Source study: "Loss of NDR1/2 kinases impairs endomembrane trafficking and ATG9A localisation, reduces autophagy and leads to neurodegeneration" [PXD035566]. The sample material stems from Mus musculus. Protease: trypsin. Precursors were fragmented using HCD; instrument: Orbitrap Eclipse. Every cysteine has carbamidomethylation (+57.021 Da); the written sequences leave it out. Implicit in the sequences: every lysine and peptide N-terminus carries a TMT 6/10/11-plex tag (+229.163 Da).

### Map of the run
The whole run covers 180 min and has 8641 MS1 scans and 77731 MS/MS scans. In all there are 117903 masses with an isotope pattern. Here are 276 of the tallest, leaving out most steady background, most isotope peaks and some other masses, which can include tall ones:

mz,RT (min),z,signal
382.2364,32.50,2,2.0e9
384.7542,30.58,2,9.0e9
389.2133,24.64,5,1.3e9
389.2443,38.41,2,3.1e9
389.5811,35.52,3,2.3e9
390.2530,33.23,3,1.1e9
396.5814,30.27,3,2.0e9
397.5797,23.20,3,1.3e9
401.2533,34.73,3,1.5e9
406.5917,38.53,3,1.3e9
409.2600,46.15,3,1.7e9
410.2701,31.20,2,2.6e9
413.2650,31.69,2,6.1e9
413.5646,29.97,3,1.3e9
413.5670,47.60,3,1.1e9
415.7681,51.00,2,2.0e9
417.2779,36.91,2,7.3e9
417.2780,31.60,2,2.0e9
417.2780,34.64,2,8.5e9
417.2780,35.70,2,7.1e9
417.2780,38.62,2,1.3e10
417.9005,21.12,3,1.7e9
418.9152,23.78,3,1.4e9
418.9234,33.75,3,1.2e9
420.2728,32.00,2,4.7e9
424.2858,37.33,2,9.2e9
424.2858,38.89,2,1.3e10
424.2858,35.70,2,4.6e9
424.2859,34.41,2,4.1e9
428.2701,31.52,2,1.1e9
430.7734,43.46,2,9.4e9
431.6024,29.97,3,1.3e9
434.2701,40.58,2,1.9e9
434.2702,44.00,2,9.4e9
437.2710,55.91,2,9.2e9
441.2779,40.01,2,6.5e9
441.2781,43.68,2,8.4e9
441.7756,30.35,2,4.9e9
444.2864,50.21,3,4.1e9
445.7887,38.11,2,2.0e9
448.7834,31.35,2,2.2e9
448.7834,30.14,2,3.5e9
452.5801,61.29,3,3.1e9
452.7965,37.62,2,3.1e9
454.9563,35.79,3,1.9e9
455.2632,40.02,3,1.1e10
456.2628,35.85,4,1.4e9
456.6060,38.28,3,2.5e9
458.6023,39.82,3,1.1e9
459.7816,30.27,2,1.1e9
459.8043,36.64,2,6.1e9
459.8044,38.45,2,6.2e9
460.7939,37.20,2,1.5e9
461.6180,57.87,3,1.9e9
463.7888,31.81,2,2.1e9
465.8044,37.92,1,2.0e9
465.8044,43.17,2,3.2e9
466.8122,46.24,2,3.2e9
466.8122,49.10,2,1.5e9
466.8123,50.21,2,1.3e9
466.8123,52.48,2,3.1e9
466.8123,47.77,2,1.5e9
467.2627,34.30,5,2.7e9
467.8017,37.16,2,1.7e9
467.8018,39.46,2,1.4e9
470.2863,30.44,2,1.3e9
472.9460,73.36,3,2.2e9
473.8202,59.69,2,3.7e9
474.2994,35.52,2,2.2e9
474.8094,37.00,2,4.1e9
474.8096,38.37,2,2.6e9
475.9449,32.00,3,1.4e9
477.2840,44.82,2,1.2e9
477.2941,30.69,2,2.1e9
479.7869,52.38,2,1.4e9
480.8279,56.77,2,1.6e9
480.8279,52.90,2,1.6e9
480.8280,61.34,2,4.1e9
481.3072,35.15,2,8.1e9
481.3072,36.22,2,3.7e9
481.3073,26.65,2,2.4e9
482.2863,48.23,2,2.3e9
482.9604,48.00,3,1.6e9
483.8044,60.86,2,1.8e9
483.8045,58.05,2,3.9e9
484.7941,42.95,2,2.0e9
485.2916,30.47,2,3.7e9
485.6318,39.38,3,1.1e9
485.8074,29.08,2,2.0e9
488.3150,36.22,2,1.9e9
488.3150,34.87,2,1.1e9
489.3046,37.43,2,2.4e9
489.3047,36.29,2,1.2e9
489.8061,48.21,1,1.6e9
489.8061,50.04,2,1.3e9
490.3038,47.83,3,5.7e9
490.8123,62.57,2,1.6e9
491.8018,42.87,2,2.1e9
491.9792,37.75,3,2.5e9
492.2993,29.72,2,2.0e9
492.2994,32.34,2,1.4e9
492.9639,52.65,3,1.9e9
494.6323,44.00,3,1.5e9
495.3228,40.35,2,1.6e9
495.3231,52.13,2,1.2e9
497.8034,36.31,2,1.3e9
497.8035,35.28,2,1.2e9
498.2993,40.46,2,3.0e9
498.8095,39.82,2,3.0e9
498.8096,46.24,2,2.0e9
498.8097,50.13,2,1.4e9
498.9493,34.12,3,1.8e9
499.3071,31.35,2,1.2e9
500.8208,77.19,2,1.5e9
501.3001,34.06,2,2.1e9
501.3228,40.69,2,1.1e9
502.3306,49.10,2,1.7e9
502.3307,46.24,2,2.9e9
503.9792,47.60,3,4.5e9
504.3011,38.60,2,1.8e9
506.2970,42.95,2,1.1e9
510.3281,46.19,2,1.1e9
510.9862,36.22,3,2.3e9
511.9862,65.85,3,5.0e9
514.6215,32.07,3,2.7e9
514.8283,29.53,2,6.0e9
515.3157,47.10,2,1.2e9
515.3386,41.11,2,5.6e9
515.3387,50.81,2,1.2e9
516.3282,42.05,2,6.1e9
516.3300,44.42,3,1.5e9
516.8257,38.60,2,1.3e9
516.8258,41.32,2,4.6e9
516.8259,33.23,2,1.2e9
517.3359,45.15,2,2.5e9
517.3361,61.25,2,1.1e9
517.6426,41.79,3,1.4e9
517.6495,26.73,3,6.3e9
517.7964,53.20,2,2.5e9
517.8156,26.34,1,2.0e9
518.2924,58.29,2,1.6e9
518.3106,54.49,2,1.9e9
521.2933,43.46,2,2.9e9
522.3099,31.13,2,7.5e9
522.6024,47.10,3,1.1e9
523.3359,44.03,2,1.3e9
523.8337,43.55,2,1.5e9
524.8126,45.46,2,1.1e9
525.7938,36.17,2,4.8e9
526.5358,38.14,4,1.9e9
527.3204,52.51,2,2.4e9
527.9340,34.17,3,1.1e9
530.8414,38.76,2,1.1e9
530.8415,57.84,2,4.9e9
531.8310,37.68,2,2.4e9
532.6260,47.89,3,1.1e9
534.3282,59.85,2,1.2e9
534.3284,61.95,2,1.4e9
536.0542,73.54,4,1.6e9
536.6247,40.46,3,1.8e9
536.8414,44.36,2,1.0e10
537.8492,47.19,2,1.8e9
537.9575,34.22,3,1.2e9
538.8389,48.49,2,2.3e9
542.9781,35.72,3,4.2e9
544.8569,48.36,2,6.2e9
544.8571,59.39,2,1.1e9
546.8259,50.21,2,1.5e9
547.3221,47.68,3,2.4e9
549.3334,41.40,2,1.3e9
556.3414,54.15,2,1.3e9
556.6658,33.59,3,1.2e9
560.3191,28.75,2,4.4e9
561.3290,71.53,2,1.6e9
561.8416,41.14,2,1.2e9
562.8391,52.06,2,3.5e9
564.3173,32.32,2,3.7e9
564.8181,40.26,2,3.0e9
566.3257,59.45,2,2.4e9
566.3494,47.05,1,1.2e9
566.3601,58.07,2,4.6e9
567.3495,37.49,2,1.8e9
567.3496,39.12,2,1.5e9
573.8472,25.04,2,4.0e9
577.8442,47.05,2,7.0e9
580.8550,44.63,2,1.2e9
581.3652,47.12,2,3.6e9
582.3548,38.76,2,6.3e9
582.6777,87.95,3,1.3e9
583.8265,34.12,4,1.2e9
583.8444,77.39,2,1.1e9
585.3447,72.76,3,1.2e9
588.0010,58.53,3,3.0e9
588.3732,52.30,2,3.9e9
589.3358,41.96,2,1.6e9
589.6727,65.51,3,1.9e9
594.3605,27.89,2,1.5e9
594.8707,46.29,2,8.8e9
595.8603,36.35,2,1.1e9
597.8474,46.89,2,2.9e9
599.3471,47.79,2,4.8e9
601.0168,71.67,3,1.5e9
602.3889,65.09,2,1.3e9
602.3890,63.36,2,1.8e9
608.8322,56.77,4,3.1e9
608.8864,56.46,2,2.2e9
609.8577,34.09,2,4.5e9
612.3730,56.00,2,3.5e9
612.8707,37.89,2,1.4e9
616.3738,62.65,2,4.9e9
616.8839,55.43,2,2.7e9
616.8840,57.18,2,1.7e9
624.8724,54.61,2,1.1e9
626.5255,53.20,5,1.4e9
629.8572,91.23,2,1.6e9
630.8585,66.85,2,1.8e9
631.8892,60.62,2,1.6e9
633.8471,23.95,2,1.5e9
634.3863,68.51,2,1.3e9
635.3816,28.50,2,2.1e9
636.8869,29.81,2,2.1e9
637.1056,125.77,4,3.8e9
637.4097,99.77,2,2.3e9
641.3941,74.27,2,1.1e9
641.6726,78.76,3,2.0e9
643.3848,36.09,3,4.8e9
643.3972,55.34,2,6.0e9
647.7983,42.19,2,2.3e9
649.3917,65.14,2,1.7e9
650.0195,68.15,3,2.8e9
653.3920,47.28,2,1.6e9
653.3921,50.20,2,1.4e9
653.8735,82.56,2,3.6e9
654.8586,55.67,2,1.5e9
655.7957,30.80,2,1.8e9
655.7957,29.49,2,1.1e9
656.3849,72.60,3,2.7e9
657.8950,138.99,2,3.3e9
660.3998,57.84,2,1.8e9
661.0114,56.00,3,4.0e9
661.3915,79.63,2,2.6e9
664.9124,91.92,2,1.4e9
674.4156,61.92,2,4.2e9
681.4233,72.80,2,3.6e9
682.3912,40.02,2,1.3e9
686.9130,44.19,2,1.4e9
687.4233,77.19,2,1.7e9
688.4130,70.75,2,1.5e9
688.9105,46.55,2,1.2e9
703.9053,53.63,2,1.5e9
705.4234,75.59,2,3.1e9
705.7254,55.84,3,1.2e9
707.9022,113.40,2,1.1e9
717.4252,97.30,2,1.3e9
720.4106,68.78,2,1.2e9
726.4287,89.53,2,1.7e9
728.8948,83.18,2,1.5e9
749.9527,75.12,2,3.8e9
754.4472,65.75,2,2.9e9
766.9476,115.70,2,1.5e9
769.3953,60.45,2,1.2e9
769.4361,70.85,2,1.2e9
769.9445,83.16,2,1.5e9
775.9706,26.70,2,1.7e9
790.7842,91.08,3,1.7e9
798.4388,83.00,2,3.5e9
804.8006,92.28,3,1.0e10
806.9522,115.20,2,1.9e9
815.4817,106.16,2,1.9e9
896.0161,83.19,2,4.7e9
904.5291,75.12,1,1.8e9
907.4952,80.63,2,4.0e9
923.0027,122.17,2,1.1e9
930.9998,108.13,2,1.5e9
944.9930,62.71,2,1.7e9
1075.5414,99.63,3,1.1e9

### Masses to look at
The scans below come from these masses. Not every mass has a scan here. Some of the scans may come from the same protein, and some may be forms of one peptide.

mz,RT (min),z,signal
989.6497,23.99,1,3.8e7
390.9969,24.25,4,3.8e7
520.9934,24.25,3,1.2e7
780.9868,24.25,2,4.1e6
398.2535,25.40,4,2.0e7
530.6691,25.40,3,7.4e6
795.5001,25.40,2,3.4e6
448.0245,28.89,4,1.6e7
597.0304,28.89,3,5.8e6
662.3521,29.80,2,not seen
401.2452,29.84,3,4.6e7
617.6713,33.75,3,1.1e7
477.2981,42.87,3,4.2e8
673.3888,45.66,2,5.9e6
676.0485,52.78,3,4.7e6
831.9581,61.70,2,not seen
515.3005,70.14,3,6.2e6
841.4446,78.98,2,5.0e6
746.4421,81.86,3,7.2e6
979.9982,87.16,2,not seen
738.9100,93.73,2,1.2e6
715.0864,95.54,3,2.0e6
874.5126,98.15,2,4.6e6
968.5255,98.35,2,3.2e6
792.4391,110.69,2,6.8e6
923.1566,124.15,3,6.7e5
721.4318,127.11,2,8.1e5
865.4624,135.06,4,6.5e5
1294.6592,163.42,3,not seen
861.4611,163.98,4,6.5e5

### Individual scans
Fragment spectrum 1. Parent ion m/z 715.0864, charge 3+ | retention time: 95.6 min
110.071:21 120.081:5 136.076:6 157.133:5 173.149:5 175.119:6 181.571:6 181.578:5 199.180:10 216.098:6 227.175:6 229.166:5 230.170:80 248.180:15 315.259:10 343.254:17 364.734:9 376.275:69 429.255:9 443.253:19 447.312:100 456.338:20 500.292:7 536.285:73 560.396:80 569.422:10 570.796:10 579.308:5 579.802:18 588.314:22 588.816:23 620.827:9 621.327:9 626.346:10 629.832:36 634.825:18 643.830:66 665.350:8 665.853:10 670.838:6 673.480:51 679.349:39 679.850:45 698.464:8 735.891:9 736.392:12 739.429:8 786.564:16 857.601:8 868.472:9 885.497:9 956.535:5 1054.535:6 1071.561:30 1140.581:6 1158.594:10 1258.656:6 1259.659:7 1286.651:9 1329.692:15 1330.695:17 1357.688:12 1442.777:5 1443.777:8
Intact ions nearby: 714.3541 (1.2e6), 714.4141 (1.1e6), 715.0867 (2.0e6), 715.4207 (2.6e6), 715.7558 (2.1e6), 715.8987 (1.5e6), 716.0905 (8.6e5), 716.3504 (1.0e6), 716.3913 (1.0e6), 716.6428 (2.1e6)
Peak assignments: y1 376.275; y2 447.312; y3 560.396; y4 673.480; y5 786.564; y6 857.601; b5 885.497; b5^2 443.253; b6 956.535; b7 1071.561; b7^2 536.285; b8 1158.594; b8^2 579.802; b9 1286.651; b9^2 643.830; b10 1357.688; b10^2 679.349; b11^2 735.891; b3-NH3 626.346; b4-NH3 739.429; b5-NH3 868.472; b7-NH3 1054.535; b8-H2O 1140.581; b8-H2O^2 570.796; b9-H2O^2 634.825; b10-NH3^2 670.838; a9 1258.656; a10 1329.692; int LL-CO 199.180; int SQ 216.098; int LL 227.175; whole tag 230.170; b10^2 iso1 679.850; b11^2 iso1 736.392; a9 iso1 1259.659; a10 iso1 1330.695
Ranked matches:
* REQLEADSQALLLAK: high
Source protein: Rootletin (Crocc, Q8CJ40)

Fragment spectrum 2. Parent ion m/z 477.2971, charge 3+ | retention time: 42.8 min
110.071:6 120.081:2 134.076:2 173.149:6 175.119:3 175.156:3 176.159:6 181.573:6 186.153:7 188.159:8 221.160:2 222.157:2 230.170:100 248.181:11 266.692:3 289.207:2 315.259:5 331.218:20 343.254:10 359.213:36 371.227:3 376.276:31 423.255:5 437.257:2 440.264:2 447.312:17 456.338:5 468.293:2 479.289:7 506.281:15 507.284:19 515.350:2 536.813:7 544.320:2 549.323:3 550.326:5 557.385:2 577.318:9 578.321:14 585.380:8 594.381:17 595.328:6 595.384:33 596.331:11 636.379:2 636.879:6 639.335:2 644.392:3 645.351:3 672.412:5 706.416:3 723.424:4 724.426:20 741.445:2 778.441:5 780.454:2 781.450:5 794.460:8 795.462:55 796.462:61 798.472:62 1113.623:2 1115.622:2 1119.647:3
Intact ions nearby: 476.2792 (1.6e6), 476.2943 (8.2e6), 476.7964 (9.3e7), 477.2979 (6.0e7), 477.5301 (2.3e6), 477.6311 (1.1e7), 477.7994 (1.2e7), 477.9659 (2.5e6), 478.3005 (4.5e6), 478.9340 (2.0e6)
Peak assignments: y1 376.276; y2^2 266.692; y5^2 423.255; y7^2 544.320; b1 343.254; b2 456.338; b3 585.380; b4 672.412; y2-NH3 515.350; y3-NH3 644.392; y4-NH3 741.445; y4-NH3^2 371.227; a1 315.259; a3 557.385; whole tag 230.170
Ranked matches:
* IIESPERK: fairly high
Source protein: Disks large-associated protein 2 (Dlgap2, Q8BJ42)

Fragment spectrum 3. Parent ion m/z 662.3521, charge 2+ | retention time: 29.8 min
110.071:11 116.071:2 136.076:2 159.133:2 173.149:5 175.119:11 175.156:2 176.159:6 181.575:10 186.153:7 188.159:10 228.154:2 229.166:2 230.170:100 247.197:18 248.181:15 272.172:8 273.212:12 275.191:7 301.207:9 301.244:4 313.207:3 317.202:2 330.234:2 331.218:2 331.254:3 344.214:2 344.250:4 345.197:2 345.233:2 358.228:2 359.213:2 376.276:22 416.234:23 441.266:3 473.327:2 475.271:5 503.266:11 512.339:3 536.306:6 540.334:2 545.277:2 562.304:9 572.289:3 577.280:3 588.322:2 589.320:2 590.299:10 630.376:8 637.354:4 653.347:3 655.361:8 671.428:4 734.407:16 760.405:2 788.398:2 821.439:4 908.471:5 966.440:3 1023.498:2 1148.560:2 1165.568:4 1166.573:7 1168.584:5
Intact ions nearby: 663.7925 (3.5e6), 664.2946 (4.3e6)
Peak assignments: y1 376.276; y2 536.306; y3 637.354; y4 734.407; y5 821.439; y6 908.471; y7 1023.498; b1 301.207; b2 416.234; b3 503.266; b4 590.299; b6 788.398; b4-H2O 572.289; a1 273.212; a3 475.271; a4 562.304; a6 760.405; precursor-H2O^2 653.347; whole tag 230.170
Ranked matches:
* ADSSPTCK: high
Source protein: FXYD domain-containing ion transport regulator (Fxyd7, Q6P8R9)

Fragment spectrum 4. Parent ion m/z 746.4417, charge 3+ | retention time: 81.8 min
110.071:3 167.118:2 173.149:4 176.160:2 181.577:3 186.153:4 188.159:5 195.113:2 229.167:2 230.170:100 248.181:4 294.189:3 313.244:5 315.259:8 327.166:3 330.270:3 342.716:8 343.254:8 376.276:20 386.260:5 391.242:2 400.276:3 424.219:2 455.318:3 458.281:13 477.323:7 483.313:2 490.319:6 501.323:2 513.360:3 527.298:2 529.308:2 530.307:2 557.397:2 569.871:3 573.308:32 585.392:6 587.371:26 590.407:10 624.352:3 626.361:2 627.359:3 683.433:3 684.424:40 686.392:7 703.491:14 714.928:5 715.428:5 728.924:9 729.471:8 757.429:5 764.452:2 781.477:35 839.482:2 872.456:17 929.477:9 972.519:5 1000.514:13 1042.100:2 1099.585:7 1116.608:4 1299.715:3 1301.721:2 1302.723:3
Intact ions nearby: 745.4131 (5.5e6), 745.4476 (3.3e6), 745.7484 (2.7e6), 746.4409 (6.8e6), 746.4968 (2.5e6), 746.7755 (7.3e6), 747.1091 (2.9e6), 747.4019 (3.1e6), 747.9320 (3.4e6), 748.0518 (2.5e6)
Peak assignments: y1 376.276; y2 490.319; y3 587.371; y3^2 294.189; y4 684.424; y4^2 342.716; y5 781.477; y5^2 391.242; y6^2 569.871; y9^2 683.433; b1 343.254; b2 458.281; b3 573.308; b4 686.392; b5 757.429; b6 872.456; b7 929.477; b8 1000.514; b9 1099.585; b10^2 728.924; y5-NH3 764.452; a1 315.259; a8 972.519; int PP-CO 167.118; int PP 195.113; int KP 455.318; int GAVK 585.392; whole tag 230.170
Ranked matches:
* IDDIADGAVKPPPNK: high
Source protein: Hepatoma-derived growth factor-related protein 2 (Hdgfl2, Q3UMU9)

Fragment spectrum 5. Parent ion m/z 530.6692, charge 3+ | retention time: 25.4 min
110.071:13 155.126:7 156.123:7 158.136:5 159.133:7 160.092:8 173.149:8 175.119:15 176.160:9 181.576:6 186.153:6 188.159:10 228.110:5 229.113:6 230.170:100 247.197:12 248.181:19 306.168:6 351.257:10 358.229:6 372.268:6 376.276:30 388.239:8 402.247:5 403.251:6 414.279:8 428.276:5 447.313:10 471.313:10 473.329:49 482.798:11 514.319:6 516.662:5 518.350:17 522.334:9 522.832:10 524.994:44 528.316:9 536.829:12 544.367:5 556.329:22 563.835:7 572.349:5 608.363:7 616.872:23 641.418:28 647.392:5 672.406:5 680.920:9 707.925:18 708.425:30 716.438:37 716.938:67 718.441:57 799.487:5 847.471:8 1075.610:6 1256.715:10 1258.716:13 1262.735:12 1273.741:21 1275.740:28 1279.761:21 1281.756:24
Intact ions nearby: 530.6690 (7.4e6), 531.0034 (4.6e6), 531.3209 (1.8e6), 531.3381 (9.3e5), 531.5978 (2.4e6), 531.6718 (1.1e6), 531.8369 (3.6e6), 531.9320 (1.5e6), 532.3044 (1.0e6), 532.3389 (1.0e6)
Peak assignments: y1 376.276; y2 447.313; y3 518.350; y4 647.392; y6 847.471; b2^2 372.268; b5^2 536.829; b6^2 572.349; b3-NH3^2 428.276; b5-NH3^2 528.316; b6-NH3^2 563.835; precursor-NH3^3 524.994; whole tag 230.170
Ranked matches:
* KREAEAAK: high
Source protein: Oxysterol-binding protein 1 (Osbp, Q3B7Z2)

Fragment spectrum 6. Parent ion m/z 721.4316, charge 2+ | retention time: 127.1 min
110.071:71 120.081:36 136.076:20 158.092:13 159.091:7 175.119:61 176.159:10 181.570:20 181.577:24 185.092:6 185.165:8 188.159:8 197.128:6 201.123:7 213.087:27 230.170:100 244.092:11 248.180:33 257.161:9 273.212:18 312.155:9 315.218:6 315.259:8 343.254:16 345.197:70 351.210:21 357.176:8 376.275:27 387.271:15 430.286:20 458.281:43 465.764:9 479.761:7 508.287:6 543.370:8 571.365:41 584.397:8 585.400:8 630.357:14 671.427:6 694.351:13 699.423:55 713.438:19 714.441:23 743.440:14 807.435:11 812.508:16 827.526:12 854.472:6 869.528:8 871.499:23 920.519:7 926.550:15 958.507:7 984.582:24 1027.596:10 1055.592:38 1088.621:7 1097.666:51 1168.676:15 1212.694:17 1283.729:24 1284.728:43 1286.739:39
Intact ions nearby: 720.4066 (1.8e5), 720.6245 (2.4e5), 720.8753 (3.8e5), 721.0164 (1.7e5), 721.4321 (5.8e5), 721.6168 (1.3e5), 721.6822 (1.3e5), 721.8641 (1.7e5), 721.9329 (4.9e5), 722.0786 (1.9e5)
Peak assignments: y1 175.119; y3 387.271; y6 630.357; y7 743.440; y8 871.499; y9 984.582; y10 1097.666; b1 345.197; b2 458.281; b3 571.365; b4 699.423; b5 812.508; b6 869.528; b7 926.550; b8 1055.592; b9 1168.676; y1-NH3 158.092; y2-NH3 257.161; y8-NH3 854.472; a2 430.286; a3 543.370; a4 671.427; a8 1027.596; int GGE 244.092; int LGGE 357.176; whole tag 230.170
Ranked matches:
* DLLQLGGELVR: high
Source protein: Rootletin (Crocc, Q8CJ40)

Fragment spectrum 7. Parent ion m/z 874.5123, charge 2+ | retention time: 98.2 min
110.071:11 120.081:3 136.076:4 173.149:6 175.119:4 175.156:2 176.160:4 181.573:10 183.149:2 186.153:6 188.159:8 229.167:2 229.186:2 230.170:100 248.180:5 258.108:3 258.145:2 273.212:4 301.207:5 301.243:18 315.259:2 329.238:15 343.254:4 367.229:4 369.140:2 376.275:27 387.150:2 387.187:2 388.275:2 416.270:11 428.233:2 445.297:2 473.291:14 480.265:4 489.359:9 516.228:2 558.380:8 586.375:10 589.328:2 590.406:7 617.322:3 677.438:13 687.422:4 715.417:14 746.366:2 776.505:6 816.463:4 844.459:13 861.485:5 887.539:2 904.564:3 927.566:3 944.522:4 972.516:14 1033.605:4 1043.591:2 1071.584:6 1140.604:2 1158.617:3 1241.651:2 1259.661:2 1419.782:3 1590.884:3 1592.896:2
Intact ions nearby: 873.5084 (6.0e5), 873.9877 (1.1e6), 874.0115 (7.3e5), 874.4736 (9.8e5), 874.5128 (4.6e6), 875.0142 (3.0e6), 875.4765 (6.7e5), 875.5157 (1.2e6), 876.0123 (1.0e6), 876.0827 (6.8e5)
Peak assignments: y1 376.275; y2 489.359; y3 590.406; y4 677.438; y5 776.505; y6 904.564; y7 1033.605; y11 1419.782; b1 329.238; b2 416.270; b3 473.291; b4 586.375; b5 715.417; b6 844.459; b7 972.516; b8 1071.584; b9 1158.617; b10 1259.661; y6-NH3 887.539; b9-H2O 1140.604; b10-H2O 1241.651; a1 301.243; a2 388.275; a3 445.297; a4 558.380; a5 687.422; a6 816.463; a7 944.522; a8 1043.591; int EQ 258.108; int SGL 258.145; int EEQ-H2O 369.140; int EEQ 387.150; int SGLE 387.187; whole tag 230.170
Ranked matches:
* VSGLEEQVSTLK: high
Source protein: Rootletin (Crocc, Q8CJ40)

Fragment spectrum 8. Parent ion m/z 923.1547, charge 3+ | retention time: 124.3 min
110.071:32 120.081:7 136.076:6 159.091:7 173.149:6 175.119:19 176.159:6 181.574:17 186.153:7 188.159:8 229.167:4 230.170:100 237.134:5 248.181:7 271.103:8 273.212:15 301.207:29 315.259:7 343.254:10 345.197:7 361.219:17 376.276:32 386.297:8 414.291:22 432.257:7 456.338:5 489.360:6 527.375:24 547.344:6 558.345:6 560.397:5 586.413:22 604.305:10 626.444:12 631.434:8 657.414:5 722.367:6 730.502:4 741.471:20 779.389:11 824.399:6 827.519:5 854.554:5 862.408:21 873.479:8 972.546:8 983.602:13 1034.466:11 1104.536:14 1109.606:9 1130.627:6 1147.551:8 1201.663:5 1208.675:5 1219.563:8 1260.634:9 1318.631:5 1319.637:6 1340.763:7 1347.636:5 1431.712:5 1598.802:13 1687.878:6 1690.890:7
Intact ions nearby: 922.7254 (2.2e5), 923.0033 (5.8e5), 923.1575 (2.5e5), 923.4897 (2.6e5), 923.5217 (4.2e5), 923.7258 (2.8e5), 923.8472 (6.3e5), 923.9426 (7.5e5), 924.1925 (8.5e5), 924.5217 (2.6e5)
Peak assignments: y1 175.119; y8 873.479; y9 972.546; y10 1109.606; y11 1208.675; b4 722.367; b5 779.389; b10 1347.636; a10 1319.637; immonium H 110.071; immonium Y 136.076; whole tag 230.170
Ranked matches:
* YSNQGPLENDLVVHVALVAESQR: fairly high
Source protein: Phosphorylase b kinase regulatory subunit beta (Phkb, Q7TSH2)
Likely interfering peptide: ILAVNSVGLEDVM(+15.99)HEDAVAALK, charge 3, m/z 923.51; its peaks: y1 376.276; b2 456.338; y2 489.360; b3 527.375; y3 560.397; b4 626.444; y4 631.434; y5 730.502; b6 827.519; b8 983.602; b11 1340.763

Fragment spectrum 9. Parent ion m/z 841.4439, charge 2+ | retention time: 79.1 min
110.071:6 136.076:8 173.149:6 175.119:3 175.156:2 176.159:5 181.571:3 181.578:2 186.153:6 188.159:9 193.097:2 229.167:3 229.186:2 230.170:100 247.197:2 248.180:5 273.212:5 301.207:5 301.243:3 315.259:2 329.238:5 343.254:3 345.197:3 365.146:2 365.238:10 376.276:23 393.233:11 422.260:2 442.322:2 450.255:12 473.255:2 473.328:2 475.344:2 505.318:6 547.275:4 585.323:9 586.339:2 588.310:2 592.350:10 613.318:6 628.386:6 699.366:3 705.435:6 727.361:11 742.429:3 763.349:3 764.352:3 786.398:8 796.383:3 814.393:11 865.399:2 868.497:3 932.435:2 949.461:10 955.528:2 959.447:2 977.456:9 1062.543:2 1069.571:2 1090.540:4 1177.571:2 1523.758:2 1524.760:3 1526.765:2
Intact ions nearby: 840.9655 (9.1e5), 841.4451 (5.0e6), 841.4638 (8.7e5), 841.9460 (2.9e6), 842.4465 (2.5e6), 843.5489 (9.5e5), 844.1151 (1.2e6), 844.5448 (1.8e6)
Peak assignments: y1 376.276; y2 505.318; y3 592.350; y4 705.435; y5 868.497; y6 955.528; y7 1069.571; b1 393.233; b2 450.255; b3 613.318; b4 727.361; b5 814.393; b6 977.456; b7 1090.540; b8 1177.571; b5-H2O 796.383; b6-H2O 959.447; a1 365.238; a2 422.260; a3 585.323; a4 699.366; a5 786.398; a6 949.461; a7 1062.543; int YNS 365.146; immonium Y 136.076; whole tag 230.170
Ranked matches:
* YGYNSYLSEK: high
Source protein: Polypeptide N-acetylgalactosaminyltransferase 17 (Galnt17, Q7TT15)

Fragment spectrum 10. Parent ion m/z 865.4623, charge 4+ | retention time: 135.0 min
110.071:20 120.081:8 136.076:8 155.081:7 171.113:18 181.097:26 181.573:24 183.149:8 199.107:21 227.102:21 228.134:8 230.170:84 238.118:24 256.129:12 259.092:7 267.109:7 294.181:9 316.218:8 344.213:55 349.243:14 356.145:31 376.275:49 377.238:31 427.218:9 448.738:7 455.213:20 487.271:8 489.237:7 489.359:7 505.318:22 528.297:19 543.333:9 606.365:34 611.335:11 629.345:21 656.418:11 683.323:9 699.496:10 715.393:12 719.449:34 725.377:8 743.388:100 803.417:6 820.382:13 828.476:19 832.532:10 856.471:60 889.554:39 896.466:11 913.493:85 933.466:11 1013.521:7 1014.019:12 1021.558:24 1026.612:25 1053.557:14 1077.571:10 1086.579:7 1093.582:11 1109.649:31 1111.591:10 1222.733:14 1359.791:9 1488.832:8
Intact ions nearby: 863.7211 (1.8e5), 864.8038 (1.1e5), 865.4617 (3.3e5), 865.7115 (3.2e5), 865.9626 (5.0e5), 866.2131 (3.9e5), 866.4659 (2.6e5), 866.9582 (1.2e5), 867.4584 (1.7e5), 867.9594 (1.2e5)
Peak assignments: y1 376.275; y2 505.318; y3 606.365; y4 719.449; y5 832.532; y6 889.554; y7 1026.612; y16^2 1053.557; b1 344.213; b3 528.297; b4 629.345; b5 743.388; b6 856.471; b7 913.493; b9 1111.591; y8-CH4SO 1109.649; y9-CH4SO 1222.733; y10-CH4SO 1359.791; y11-CH4SO 1488.832; y16-CH4SO^2 1021.558; b4-H2O 611.335; b5-H2O 725.377; b7-NH3 896.466; b9-H2O 1093.582; a1 316.218; a5 715.393; a6 828.476; int GP 155.081; int LG 171.113; int PT-H2O 181.097; int PT 199.107; int EP 227.102; int NL 228.134; int GPT-H2O 238.118; int GPT 256.129; int EE 259.092; int EH 267.109; int EPE 356.145; int PEEV 455.213; int PEEVVE 683.323; immonium H 110.071; whole tag 230.170
Ranked matches:
* NPSTNLGPTLEPEEVVEHLM(+15.99)HGILTEK: high
Source protein: Estradiol 17-beta-dehydrogenase 11 (Hsd17b11, Q9EQ06)

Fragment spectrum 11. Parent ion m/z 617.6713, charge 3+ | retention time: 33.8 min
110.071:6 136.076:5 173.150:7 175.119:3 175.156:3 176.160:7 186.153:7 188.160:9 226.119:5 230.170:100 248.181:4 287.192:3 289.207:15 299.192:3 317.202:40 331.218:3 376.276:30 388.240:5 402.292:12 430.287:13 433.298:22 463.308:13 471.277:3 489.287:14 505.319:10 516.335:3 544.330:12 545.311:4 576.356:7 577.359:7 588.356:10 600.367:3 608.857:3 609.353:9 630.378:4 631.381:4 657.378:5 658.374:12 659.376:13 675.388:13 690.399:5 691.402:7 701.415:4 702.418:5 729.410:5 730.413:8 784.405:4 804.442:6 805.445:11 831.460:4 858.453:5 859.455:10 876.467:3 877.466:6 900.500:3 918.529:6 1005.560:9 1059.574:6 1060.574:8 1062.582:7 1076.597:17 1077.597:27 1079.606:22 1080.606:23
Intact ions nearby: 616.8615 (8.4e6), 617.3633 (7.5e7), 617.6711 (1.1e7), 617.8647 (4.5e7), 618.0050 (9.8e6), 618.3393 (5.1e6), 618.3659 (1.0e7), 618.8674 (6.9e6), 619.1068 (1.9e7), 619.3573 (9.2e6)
Peak assignments: y1 376.276; y2 463.308; y3 600.367; b1 317.202; b2 388.240; b3 489.287; b4 588.356; b5 675.388; b7 900.500; b3-H2O 471.277; b5-H2O 657.378; a1 289.207; immonium H 110.071; immonium Y 136.076; whole tag 230.170
Ranked matches:
* SATVSPQYTSHSK: high
Source protein: Sorbin and SH3 domain containing 1 (Sorbs1, A0A5F8MPJ2)
Likely interfering peptide: SINNAEK, charge 2, m/z 617.36; its peaks: b2 430.287; y2 505.319; b3 544.330; y3 576.356; b4 658.374; y4 690.399; b5 729.410; y5 804.442; b6 858.453

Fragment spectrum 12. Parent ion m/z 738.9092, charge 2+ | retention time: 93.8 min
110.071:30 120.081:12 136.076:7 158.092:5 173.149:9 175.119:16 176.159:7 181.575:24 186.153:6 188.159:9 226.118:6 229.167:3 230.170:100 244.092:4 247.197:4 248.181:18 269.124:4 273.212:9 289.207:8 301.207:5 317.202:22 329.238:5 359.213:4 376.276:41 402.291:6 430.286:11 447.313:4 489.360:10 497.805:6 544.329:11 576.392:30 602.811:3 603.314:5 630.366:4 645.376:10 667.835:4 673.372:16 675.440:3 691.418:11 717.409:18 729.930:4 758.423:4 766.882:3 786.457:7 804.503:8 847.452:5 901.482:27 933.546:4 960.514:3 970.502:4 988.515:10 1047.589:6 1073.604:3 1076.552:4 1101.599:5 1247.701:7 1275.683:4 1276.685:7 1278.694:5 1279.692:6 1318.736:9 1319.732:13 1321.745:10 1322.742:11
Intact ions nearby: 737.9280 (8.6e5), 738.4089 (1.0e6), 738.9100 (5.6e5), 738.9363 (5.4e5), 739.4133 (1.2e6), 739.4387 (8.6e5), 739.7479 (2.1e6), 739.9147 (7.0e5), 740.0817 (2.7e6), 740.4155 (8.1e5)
Peak assignments: y1 175.119; b1 301.207; b4 630.366; b5 758.423; y1-NH3 158.092; a1 273.212; whole tag 230.170
Ranked matches:
* ATLDQMAVLER as its M+1 isotope: medium
Source protein: Rootletin (Crocc, Q8CJ40), if the peptide is right

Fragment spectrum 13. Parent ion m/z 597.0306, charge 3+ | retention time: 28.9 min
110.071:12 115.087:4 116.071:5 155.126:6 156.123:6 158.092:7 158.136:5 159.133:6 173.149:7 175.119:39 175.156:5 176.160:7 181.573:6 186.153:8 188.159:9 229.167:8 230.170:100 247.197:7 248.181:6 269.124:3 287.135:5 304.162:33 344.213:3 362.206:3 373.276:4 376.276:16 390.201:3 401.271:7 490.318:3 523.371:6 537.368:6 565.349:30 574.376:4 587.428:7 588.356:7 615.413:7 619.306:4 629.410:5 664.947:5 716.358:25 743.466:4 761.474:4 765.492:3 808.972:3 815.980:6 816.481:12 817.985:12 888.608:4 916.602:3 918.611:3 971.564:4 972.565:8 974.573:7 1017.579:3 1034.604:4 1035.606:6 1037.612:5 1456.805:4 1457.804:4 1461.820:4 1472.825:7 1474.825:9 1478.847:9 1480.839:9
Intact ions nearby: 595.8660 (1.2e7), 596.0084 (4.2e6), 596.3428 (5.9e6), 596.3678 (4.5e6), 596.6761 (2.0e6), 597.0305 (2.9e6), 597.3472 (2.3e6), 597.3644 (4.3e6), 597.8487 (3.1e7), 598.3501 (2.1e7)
Peak assignments: y1 175.119; y2 304.162; y5 619.306; y6 716.358; b1 587.428; b3^2 537.368; b5^2 629.410; b7^2 743.466; y1-NH3 158.092; y2-NH3 287.135; whole tag 230.170
Ranked matches:
* KKEPSVEER: high
Source protein: Hepatoma-derived growth factor-related protein 2 (Hdgfl2, Q3UMU9)

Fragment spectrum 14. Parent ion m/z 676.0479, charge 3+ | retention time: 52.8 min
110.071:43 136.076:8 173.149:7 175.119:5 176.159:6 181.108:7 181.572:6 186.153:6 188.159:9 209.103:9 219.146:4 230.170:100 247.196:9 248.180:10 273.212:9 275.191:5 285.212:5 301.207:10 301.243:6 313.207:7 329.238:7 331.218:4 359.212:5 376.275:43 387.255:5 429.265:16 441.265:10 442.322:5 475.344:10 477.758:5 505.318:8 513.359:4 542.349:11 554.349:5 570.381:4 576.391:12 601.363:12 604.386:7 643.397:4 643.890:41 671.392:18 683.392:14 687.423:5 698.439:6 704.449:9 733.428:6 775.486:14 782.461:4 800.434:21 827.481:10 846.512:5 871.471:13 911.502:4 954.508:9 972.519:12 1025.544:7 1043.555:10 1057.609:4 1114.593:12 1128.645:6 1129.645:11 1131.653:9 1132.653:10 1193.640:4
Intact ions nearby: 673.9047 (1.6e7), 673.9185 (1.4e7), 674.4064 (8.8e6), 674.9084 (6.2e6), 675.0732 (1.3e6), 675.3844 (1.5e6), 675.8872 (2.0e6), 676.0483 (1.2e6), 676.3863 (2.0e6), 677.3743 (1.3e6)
Peak assignments: y1 376.275; y2 475.344; y3 576.391; y4 704.449; y5 775.486; b1 301.207; b2 429.265; b3 542.349; b4 671.392; b5 800.434; b6 871.471; b7 972.519; b8 1043.555; b9 1114.593; y4-NH3 687.423; b7-H2O 954.508; b8-H2O 1025.544; a1 273.212; a4 643.397; immonium H 110.071; whole tag 230.170
Ranked matches:
* AQLEEATAAHAQTVK: high
Source protein: Rootletin (Crocc, Q8CJ40)

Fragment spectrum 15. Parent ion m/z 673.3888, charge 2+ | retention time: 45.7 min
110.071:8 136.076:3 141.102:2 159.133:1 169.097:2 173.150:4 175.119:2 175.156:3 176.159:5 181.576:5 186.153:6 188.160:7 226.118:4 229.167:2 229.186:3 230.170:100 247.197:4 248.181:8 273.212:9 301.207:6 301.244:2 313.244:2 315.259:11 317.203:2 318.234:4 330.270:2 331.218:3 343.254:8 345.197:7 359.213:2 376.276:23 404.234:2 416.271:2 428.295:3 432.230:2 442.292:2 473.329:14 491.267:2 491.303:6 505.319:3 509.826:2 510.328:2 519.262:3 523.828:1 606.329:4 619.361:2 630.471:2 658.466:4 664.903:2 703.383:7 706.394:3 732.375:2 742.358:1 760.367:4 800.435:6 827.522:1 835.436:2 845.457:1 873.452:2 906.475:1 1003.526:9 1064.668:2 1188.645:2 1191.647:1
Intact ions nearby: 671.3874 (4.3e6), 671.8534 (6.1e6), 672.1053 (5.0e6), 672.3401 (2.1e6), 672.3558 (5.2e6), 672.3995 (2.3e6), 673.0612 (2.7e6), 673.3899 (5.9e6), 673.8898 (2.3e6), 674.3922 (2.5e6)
Peak assignments: y1 376.276; y2 505.319; y3 619.361; y4 706.394; y5 835.436; y6 906.475; y7 1003.526; b1 343.254; a1 315.259; whole tag 230.170
Ranked matches:
* LPAESNEK: fairly high
Source protein: Oxysterol-binding protein 1 (Osbp, Q3B7Z2)

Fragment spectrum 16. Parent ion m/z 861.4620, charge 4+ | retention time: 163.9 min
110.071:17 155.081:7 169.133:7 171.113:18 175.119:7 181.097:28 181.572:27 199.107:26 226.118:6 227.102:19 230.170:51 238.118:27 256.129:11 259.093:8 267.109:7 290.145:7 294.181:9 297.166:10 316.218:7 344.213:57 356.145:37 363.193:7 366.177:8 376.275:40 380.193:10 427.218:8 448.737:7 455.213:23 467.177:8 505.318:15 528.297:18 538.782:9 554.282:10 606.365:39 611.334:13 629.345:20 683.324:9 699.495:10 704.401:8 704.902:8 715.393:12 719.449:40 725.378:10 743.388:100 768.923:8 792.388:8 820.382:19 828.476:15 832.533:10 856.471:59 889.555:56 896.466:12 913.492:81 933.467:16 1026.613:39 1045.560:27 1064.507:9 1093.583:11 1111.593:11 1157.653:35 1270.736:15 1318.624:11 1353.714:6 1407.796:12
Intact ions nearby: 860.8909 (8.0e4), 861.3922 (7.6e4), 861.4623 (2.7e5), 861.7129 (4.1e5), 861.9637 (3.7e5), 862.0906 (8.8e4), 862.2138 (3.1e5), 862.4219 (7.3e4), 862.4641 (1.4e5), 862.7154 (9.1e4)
Against scan 10, the neutral mass is about 16.00 Da lighter. The peaks in common include scan 10's b9, y1, y2, y3, y4, y5, y6 and y7. Shifted by that mass, divided by the ion's charge: scan 10's y16^2 to 1045.560.
Peak assignments: y1 376.275; y2 505.318; y3 606.365; y4 719.449; y5 832.533; y6 889.555; y7 1026.613; y8 1157.653; y9 1270.736; y10 1407.796; y10^2 704.401; y11^2 768.923; y16^2 1045.560; b1 344.213; b3 528.297; b4 629.345; b5 743.388; b6 856.471; b7 913.492; b9 1111.593; b11 1353.714; b4-H2O 611.334; b5-H2O 725.378; b7-NH3 896.466; b9-H2O 1093.583; a1 316.218; a5 715.393; a6 828.476; int GP 155.081; int LG 171.113; int PT-H2O 181.097; int PT 199.107; int EP 227.102; int GPT-H2O 238.118; int GPT 256.129; int EE 259.093; int EH 267.109; int EPE 356.145; int VEH 366.177; int EHL 380.193; int PEEV 455.213; int PEEVV 554.282; int PEEVVE 683.324; immonium H 110.071; whole tag 230.170; y10^2 iso1 704.902
Ranked matches:
* NPSTNLGPTLEPEEVVEHLMHGILTEK: high
Source protein: Estradiol 17-beta-dehydrogenase 11 (Hsd17b11, Q9EQ06)

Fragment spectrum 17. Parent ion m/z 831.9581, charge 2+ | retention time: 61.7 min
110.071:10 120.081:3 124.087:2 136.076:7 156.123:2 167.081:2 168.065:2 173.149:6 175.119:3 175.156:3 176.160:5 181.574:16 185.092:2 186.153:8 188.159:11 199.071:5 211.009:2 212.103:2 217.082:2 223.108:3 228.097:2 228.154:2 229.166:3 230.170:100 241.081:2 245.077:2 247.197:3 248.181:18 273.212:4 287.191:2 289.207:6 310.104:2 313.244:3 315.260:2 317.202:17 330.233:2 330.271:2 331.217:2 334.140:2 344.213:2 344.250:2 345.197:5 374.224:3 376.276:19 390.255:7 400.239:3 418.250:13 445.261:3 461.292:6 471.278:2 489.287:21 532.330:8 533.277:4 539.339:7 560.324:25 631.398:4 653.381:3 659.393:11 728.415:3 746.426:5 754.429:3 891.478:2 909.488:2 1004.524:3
Peak assignments: y1 376.276; y2 539.339; y3 653.381; y4 754.429; y6 1004.524; b1 317.202; b2 418.250; b3 489.287; b4 560.324; b5 659.393; b6 746.426; b7 909.488; b2-H2O 400.239; b3-H2O 471.278; b6-H2O 728.415; b7-H2O 891.478; a1 289.207; a2 390.255; a3 461.292; a4 532.330; a5 631.398; immonium Y 136.076; whole tag 230.170
Ranked matches:
* STAAVSYTNYK: high
Source protein: Disks large-associated protein 2 (Dlgap2, Q8BJ42)

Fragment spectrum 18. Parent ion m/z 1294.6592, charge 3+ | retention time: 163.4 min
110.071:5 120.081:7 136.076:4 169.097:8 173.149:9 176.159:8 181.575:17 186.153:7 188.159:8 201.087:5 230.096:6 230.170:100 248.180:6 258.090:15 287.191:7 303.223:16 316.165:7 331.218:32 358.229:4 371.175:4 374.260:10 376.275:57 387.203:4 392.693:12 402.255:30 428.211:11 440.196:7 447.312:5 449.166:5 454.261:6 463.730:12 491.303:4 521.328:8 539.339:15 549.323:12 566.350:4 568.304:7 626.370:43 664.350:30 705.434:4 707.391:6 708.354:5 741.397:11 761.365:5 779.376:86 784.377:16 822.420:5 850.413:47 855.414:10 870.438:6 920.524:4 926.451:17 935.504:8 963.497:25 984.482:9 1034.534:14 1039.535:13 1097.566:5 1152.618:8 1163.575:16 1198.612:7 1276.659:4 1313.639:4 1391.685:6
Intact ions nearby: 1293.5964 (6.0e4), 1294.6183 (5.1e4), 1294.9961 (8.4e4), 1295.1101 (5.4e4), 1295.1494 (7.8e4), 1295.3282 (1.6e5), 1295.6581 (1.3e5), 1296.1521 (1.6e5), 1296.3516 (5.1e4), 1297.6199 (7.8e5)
Peak assignments: y1 376.275; y2 491.303; y4 705.434; y6 920.524; b2 454.261; b3 568.304; b5 784.377; b5^2 392.693; b6 855.414; b6^2 428.211; b7 926.451; b7^2 463.730; b8 1039.535; b9 1152.618; b11-H2O 1391.685; int PAF 316.165; int LPC 371.175; int PAFA 387.203; immonium H 110.071; immonium F 120.081; immonium Y 136.076; whole tag 230.170
Ranked matches:
* SHNTDAALLPCISYPAFALDDEALFSQTLDK: fairly high
Source protein: Phosphorylase b kinase regulatory subunit beta (Phkb, Q7TSH2)
Likely interfering peptide: TAFDDAIAELDTLNEDSYK, charge 2, m/z 1295.15; its peaks: b2 402.255; y2 539.339; b3 549.323; y3 626.370; b4 664.350; y4 741.397; b5 779.376; b6 850.413; y5 870.438; b7 963.497; y6 984.482; b8 1034.534; y7 1097.566; b9 1163.575; y8 1198.612; b10 1276.659; y9 1313.639

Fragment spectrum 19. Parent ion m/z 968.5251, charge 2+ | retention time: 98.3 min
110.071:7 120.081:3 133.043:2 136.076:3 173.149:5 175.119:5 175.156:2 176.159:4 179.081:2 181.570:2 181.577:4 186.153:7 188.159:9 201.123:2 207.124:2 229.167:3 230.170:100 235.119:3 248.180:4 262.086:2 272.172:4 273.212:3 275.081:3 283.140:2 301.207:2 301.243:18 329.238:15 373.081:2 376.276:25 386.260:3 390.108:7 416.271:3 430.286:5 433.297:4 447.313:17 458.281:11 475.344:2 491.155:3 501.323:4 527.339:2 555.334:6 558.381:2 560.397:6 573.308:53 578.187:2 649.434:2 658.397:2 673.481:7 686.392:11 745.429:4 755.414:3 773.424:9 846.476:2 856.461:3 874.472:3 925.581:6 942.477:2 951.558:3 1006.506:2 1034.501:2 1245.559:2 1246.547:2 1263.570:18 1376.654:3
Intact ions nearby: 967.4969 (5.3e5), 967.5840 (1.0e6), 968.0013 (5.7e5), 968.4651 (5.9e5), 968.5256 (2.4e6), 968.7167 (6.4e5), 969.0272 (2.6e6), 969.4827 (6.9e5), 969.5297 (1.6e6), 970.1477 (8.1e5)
Peak assignments: y1 376.276; y2 447.313; y3 560.397; y4 673.481; b1 329.238; b2 458.281; b3 573.308; b4 686.392; b5 773.424; b6 874.472; b7 1034.501; b9 1263.570; b10 1376.654; b5-H2O 755.414; b6-H2O 856.461; b9-H2O 1245.559; b9-NH3 1246.547; a1 301.243; a2 430.286; a4 658.397; a5 745.429; a6 846.476; a7 1006.506; int LS 201.123; int TC 262.086; int CN 275.081; int CND 390.108; int TCND 491.155; immonium C(cam) 133.043; whole tag 230.170
Ranked matches:
* VEDLSTCNDLIAK: high
Source protein: Oxysterol-binding protein 1 (Osbp, Q3B7Z2)

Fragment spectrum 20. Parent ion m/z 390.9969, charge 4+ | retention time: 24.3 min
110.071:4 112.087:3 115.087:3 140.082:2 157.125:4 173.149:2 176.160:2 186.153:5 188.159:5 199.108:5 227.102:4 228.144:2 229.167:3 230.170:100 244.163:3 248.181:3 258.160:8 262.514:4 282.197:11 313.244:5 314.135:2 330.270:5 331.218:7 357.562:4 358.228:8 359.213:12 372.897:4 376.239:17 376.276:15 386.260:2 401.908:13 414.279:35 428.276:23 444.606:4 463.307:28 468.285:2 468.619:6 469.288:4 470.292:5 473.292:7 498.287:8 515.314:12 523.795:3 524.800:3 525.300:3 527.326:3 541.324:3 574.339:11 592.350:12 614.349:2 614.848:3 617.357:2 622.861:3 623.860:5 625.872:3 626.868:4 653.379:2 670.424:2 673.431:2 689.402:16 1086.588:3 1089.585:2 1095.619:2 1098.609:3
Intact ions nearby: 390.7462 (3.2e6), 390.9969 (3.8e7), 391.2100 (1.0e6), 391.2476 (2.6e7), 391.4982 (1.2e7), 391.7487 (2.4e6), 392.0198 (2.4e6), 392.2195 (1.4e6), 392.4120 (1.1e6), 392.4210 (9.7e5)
Peak assignments: y1 376.276; y2 463.307; y3 592.350; y4 689.402; b1 359.213; b2 515.314; b2^2 258.160; y3-H2O 574.339; b2-NH3 498.287; b3-NH3^2 428.276; b5-NH3^2 541.324; a1 331.218; int PES 314.135; immonium R-NH3 112.087; whole tag 230.170
Ranked matches:
* ERKPESK: fairly high
Source protein: Disks large-associated protein 2 (Dlgap2, Q8BJ42)

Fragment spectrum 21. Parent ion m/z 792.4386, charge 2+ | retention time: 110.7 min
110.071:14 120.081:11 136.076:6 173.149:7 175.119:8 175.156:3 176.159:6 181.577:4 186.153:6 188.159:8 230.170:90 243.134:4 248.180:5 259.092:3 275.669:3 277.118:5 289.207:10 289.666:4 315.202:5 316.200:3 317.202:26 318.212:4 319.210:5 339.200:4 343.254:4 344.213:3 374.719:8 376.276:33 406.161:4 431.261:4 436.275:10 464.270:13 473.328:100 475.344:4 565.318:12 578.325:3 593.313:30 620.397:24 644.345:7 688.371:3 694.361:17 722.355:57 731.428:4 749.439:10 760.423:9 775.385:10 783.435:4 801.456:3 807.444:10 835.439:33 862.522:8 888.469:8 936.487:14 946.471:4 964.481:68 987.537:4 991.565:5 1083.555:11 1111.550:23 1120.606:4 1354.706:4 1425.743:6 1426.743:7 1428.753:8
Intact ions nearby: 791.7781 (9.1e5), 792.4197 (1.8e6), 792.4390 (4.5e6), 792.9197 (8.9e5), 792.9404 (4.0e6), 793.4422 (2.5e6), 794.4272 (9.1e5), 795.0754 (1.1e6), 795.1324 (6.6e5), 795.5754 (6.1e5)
Peak assignments: y1 376.276; y2 473.328; y3 620.397; y4 749.439; y5 862.522; y6 991.565; y7 1120.606; b1 317.202; b2 464.270; b3 593.313; b4 722.355; b5 835.439; b6 964.481; b7 1111.550; y4-H2O 731.428; b6-H2O 946.471; a1 289.207; a2 436.275; a3 565.318; a4 694.361; a5 807.444; a6 936.487; a7 1083.555; precursor-H2O^2 783.435; int EL 243.134; int EE 259.092; int FE 277.118; int FEE 406.161; immonium F 120.081; whole tag 230.170
Ranked matches:
* SFEELEFPK: high
Source protein: Phosphorylase b kinase regulatory subunit beta (Phkb, Q7TSH2)
Likely interfering peptide: IEGDMIVCAAYAHELPK, charge 3, m/z 792.42; its peaks: b4 644.345; b5 775.385; b6 888.469; b7 987.537

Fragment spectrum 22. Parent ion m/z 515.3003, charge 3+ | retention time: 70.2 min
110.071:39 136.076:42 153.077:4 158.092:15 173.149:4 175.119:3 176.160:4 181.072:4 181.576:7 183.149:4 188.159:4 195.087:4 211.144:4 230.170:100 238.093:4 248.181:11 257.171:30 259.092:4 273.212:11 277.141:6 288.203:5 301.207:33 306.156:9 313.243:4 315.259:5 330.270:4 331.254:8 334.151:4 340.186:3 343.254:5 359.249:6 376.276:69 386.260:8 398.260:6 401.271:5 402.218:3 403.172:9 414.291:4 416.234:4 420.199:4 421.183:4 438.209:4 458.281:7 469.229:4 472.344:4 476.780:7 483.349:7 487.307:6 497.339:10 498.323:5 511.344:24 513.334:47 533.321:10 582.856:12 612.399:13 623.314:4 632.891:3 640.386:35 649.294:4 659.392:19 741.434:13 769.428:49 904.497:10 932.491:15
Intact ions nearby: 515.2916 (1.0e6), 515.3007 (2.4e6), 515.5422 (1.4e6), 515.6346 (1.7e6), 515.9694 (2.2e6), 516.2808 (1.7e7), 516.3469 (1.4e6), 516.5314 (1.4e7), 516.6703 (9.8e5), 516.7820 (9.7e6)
Peak assignments: y1 376.276; y2 513.334; y2^2 257.171; y3 612.399; b1 301.207; b2 398.260; b3 511.344; b4 640.386; b5 769.428; b6 932.491; y1-NH3 359.249; a1 273.212; a3 483.349; a5 741.434; a6 904.497; int PL-CO 183.149; int PL 211.144; int EE 259.092; int PLE 340.186; int PLEE 469.229; immonium H 110.071; immonium Y 136.076; whole tag 230.170
Ranked matches:
* APLEEYVHK: high
Source protein: Polypeptide N-acetylgalactosaminyltransferase 17 (Galnt17, Q7TT15)

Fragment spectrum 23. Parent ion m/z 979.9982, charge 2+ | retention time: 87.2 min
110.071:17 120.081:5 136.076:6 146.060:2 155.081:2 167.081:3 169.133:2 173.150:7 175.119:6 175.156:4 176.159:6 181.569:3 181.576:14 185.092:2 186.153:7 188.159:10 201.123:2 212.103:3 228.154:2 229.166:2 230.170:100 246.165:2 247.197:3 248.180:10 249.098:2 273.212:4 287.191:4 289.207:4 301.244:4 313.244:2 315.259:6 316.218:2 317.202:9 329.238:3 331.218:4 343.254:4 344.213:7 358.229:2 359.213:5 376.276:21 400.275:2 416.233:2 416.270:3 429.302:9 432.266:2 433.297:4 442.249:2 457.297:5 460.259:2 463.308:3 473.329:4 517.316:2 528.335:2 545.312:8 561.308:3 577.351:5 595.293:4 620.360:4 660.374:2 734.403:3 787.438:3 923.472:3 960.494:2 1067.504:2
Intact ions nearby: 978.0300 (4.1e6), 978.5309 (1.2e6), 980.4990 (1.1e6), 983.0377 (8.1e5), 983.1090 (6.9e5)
Peak assignments: y1 376.276; y3 577.351; b1 287.191; b2 344.213; b3 457.297; b4 620.360; b5 734.403; b8 1067.504; a2 316.218; a3 429.302; immonium Y 136.076; whole tag 230.170
Ranked matches:
* GGLYNSMDSLDSNK: high
Source protein: Disks large-associated protein 2 (Dlgap2, Q8BJ42)

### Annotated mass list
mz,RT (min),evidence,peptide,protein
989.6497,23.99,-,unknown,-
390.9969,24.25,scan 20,ERKPESK,Dlgap2
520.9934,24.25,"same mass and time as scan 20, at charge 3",ERKPESK,Dlgap2
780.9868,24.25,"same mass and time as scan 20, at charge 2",ERKPESK,Dlgap2
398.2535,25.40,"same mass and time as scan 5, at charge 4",KREAEAAK,Osbp
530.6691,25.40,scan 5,KREAEAAK,Osbp
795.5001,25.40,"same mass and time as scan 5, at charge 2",KREAEAAK,Osbp
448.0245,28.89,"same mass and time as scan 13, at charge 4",KKEPSVEER,Hdgfl2
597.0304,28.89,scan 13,KKEPSVEER,Hdgfl2
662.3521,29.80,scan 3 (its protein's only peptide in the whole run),ADSSPTCK,Fxyd7 (rests on one peptide)
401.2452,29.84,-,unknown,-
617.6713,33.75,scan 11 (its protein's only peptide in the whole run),SATVSPQYTSHSK,Sorbs1 (rests on one peptide)
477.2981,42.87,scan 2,IIESPERK,Dlgap2
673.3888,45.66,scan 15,LPAESNEK,Osbp
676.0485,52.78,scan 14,AQLEEATAAHAQTVK,Crocc
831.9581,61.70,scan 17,STAAVSYTNYK,Dlgap2
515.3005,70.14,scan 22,APLEEYVHK,Galnt17
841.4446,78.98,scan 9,YGYNSYLSEK,Galnt17
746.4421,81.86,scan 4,IDDIADGAVKPPPNK,Hdgfl2
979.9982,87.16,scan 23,GGLYNSMDSLDSNK,Dlgap2
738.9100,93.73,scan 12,ATLDQMAVLER as its M+1 isotope (uncertain),"Crocc, if the peptide is right"
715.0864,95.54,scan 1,REQLEADSQALLLAK,Crocc
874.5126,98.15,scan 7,VSGLEEQVSTLK,Crocc
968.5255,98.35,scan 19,VEDLSTCNDLIAK,Osbp
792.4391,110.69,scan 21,SFEELEFPK,Phkb
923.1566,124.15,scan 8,YSNQGPLENDLVVHVALVAESQR,Phkb
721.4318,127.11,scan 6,DLLQLGGELVR,Crocc
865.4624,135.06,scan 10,NPSTNLGPTLEPEEVVEHLM(+15.99)HGILTEK,Hsd17b11
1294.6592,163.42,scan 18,SHNTDAALLPCISYPAFALDDEALFSQTLDK,Phkb
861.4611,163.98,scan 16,NPSTNLGPTLEPEEVVEHLMHGILTEK,Hsd17b11

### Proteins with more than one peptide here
- Scans 1, 6, 7 and 14: 4 peptides of Rootletin (Crocc, Q8CJ40). These scans cover residues 322-332, 928-942, 1123-1137 and 1975-1986 of its 2009 residues. Scan 12 may belong here too.
- Scans 2, 17, 20 and 23: 4 peptides of Disks large-associated protein 2 (Dlgap2, Q8BJ42). These scans cover residues 285-291, 604-614, 662-675 and 980-987 of its 1059 residues.
- Scans 4 and 13: 2 peptides of Hepatoma-derived growth factor-related protein 2 (Hdgfl2, Q3UMU9). These scans cover residues 25-39 and 462-470 of its 669 residues.
- Scans 5, 15 and 19: 3 peptides of Oxysterol-binding protein 1 (Osbp, Q3B7Z2). These scans cover residues 216-228, 245-252 and 747-754 of its 805 residues.
- Scans 8, 18 and 21: 3 peptides of Phosphorylase b kinase regulatory subunit beta (Phkb, Q7TSH2). These scans cover residues 281-311, 475-497 and 676-684 of its 1085 residues.
- Scans 9 and 22: 2 peptides of Polypeptide N-acetylgalactosaminyltransferase 17 (Galnt17, Q7TT15). These scans cover residues 118-127 and 201-209 of its 598 residues.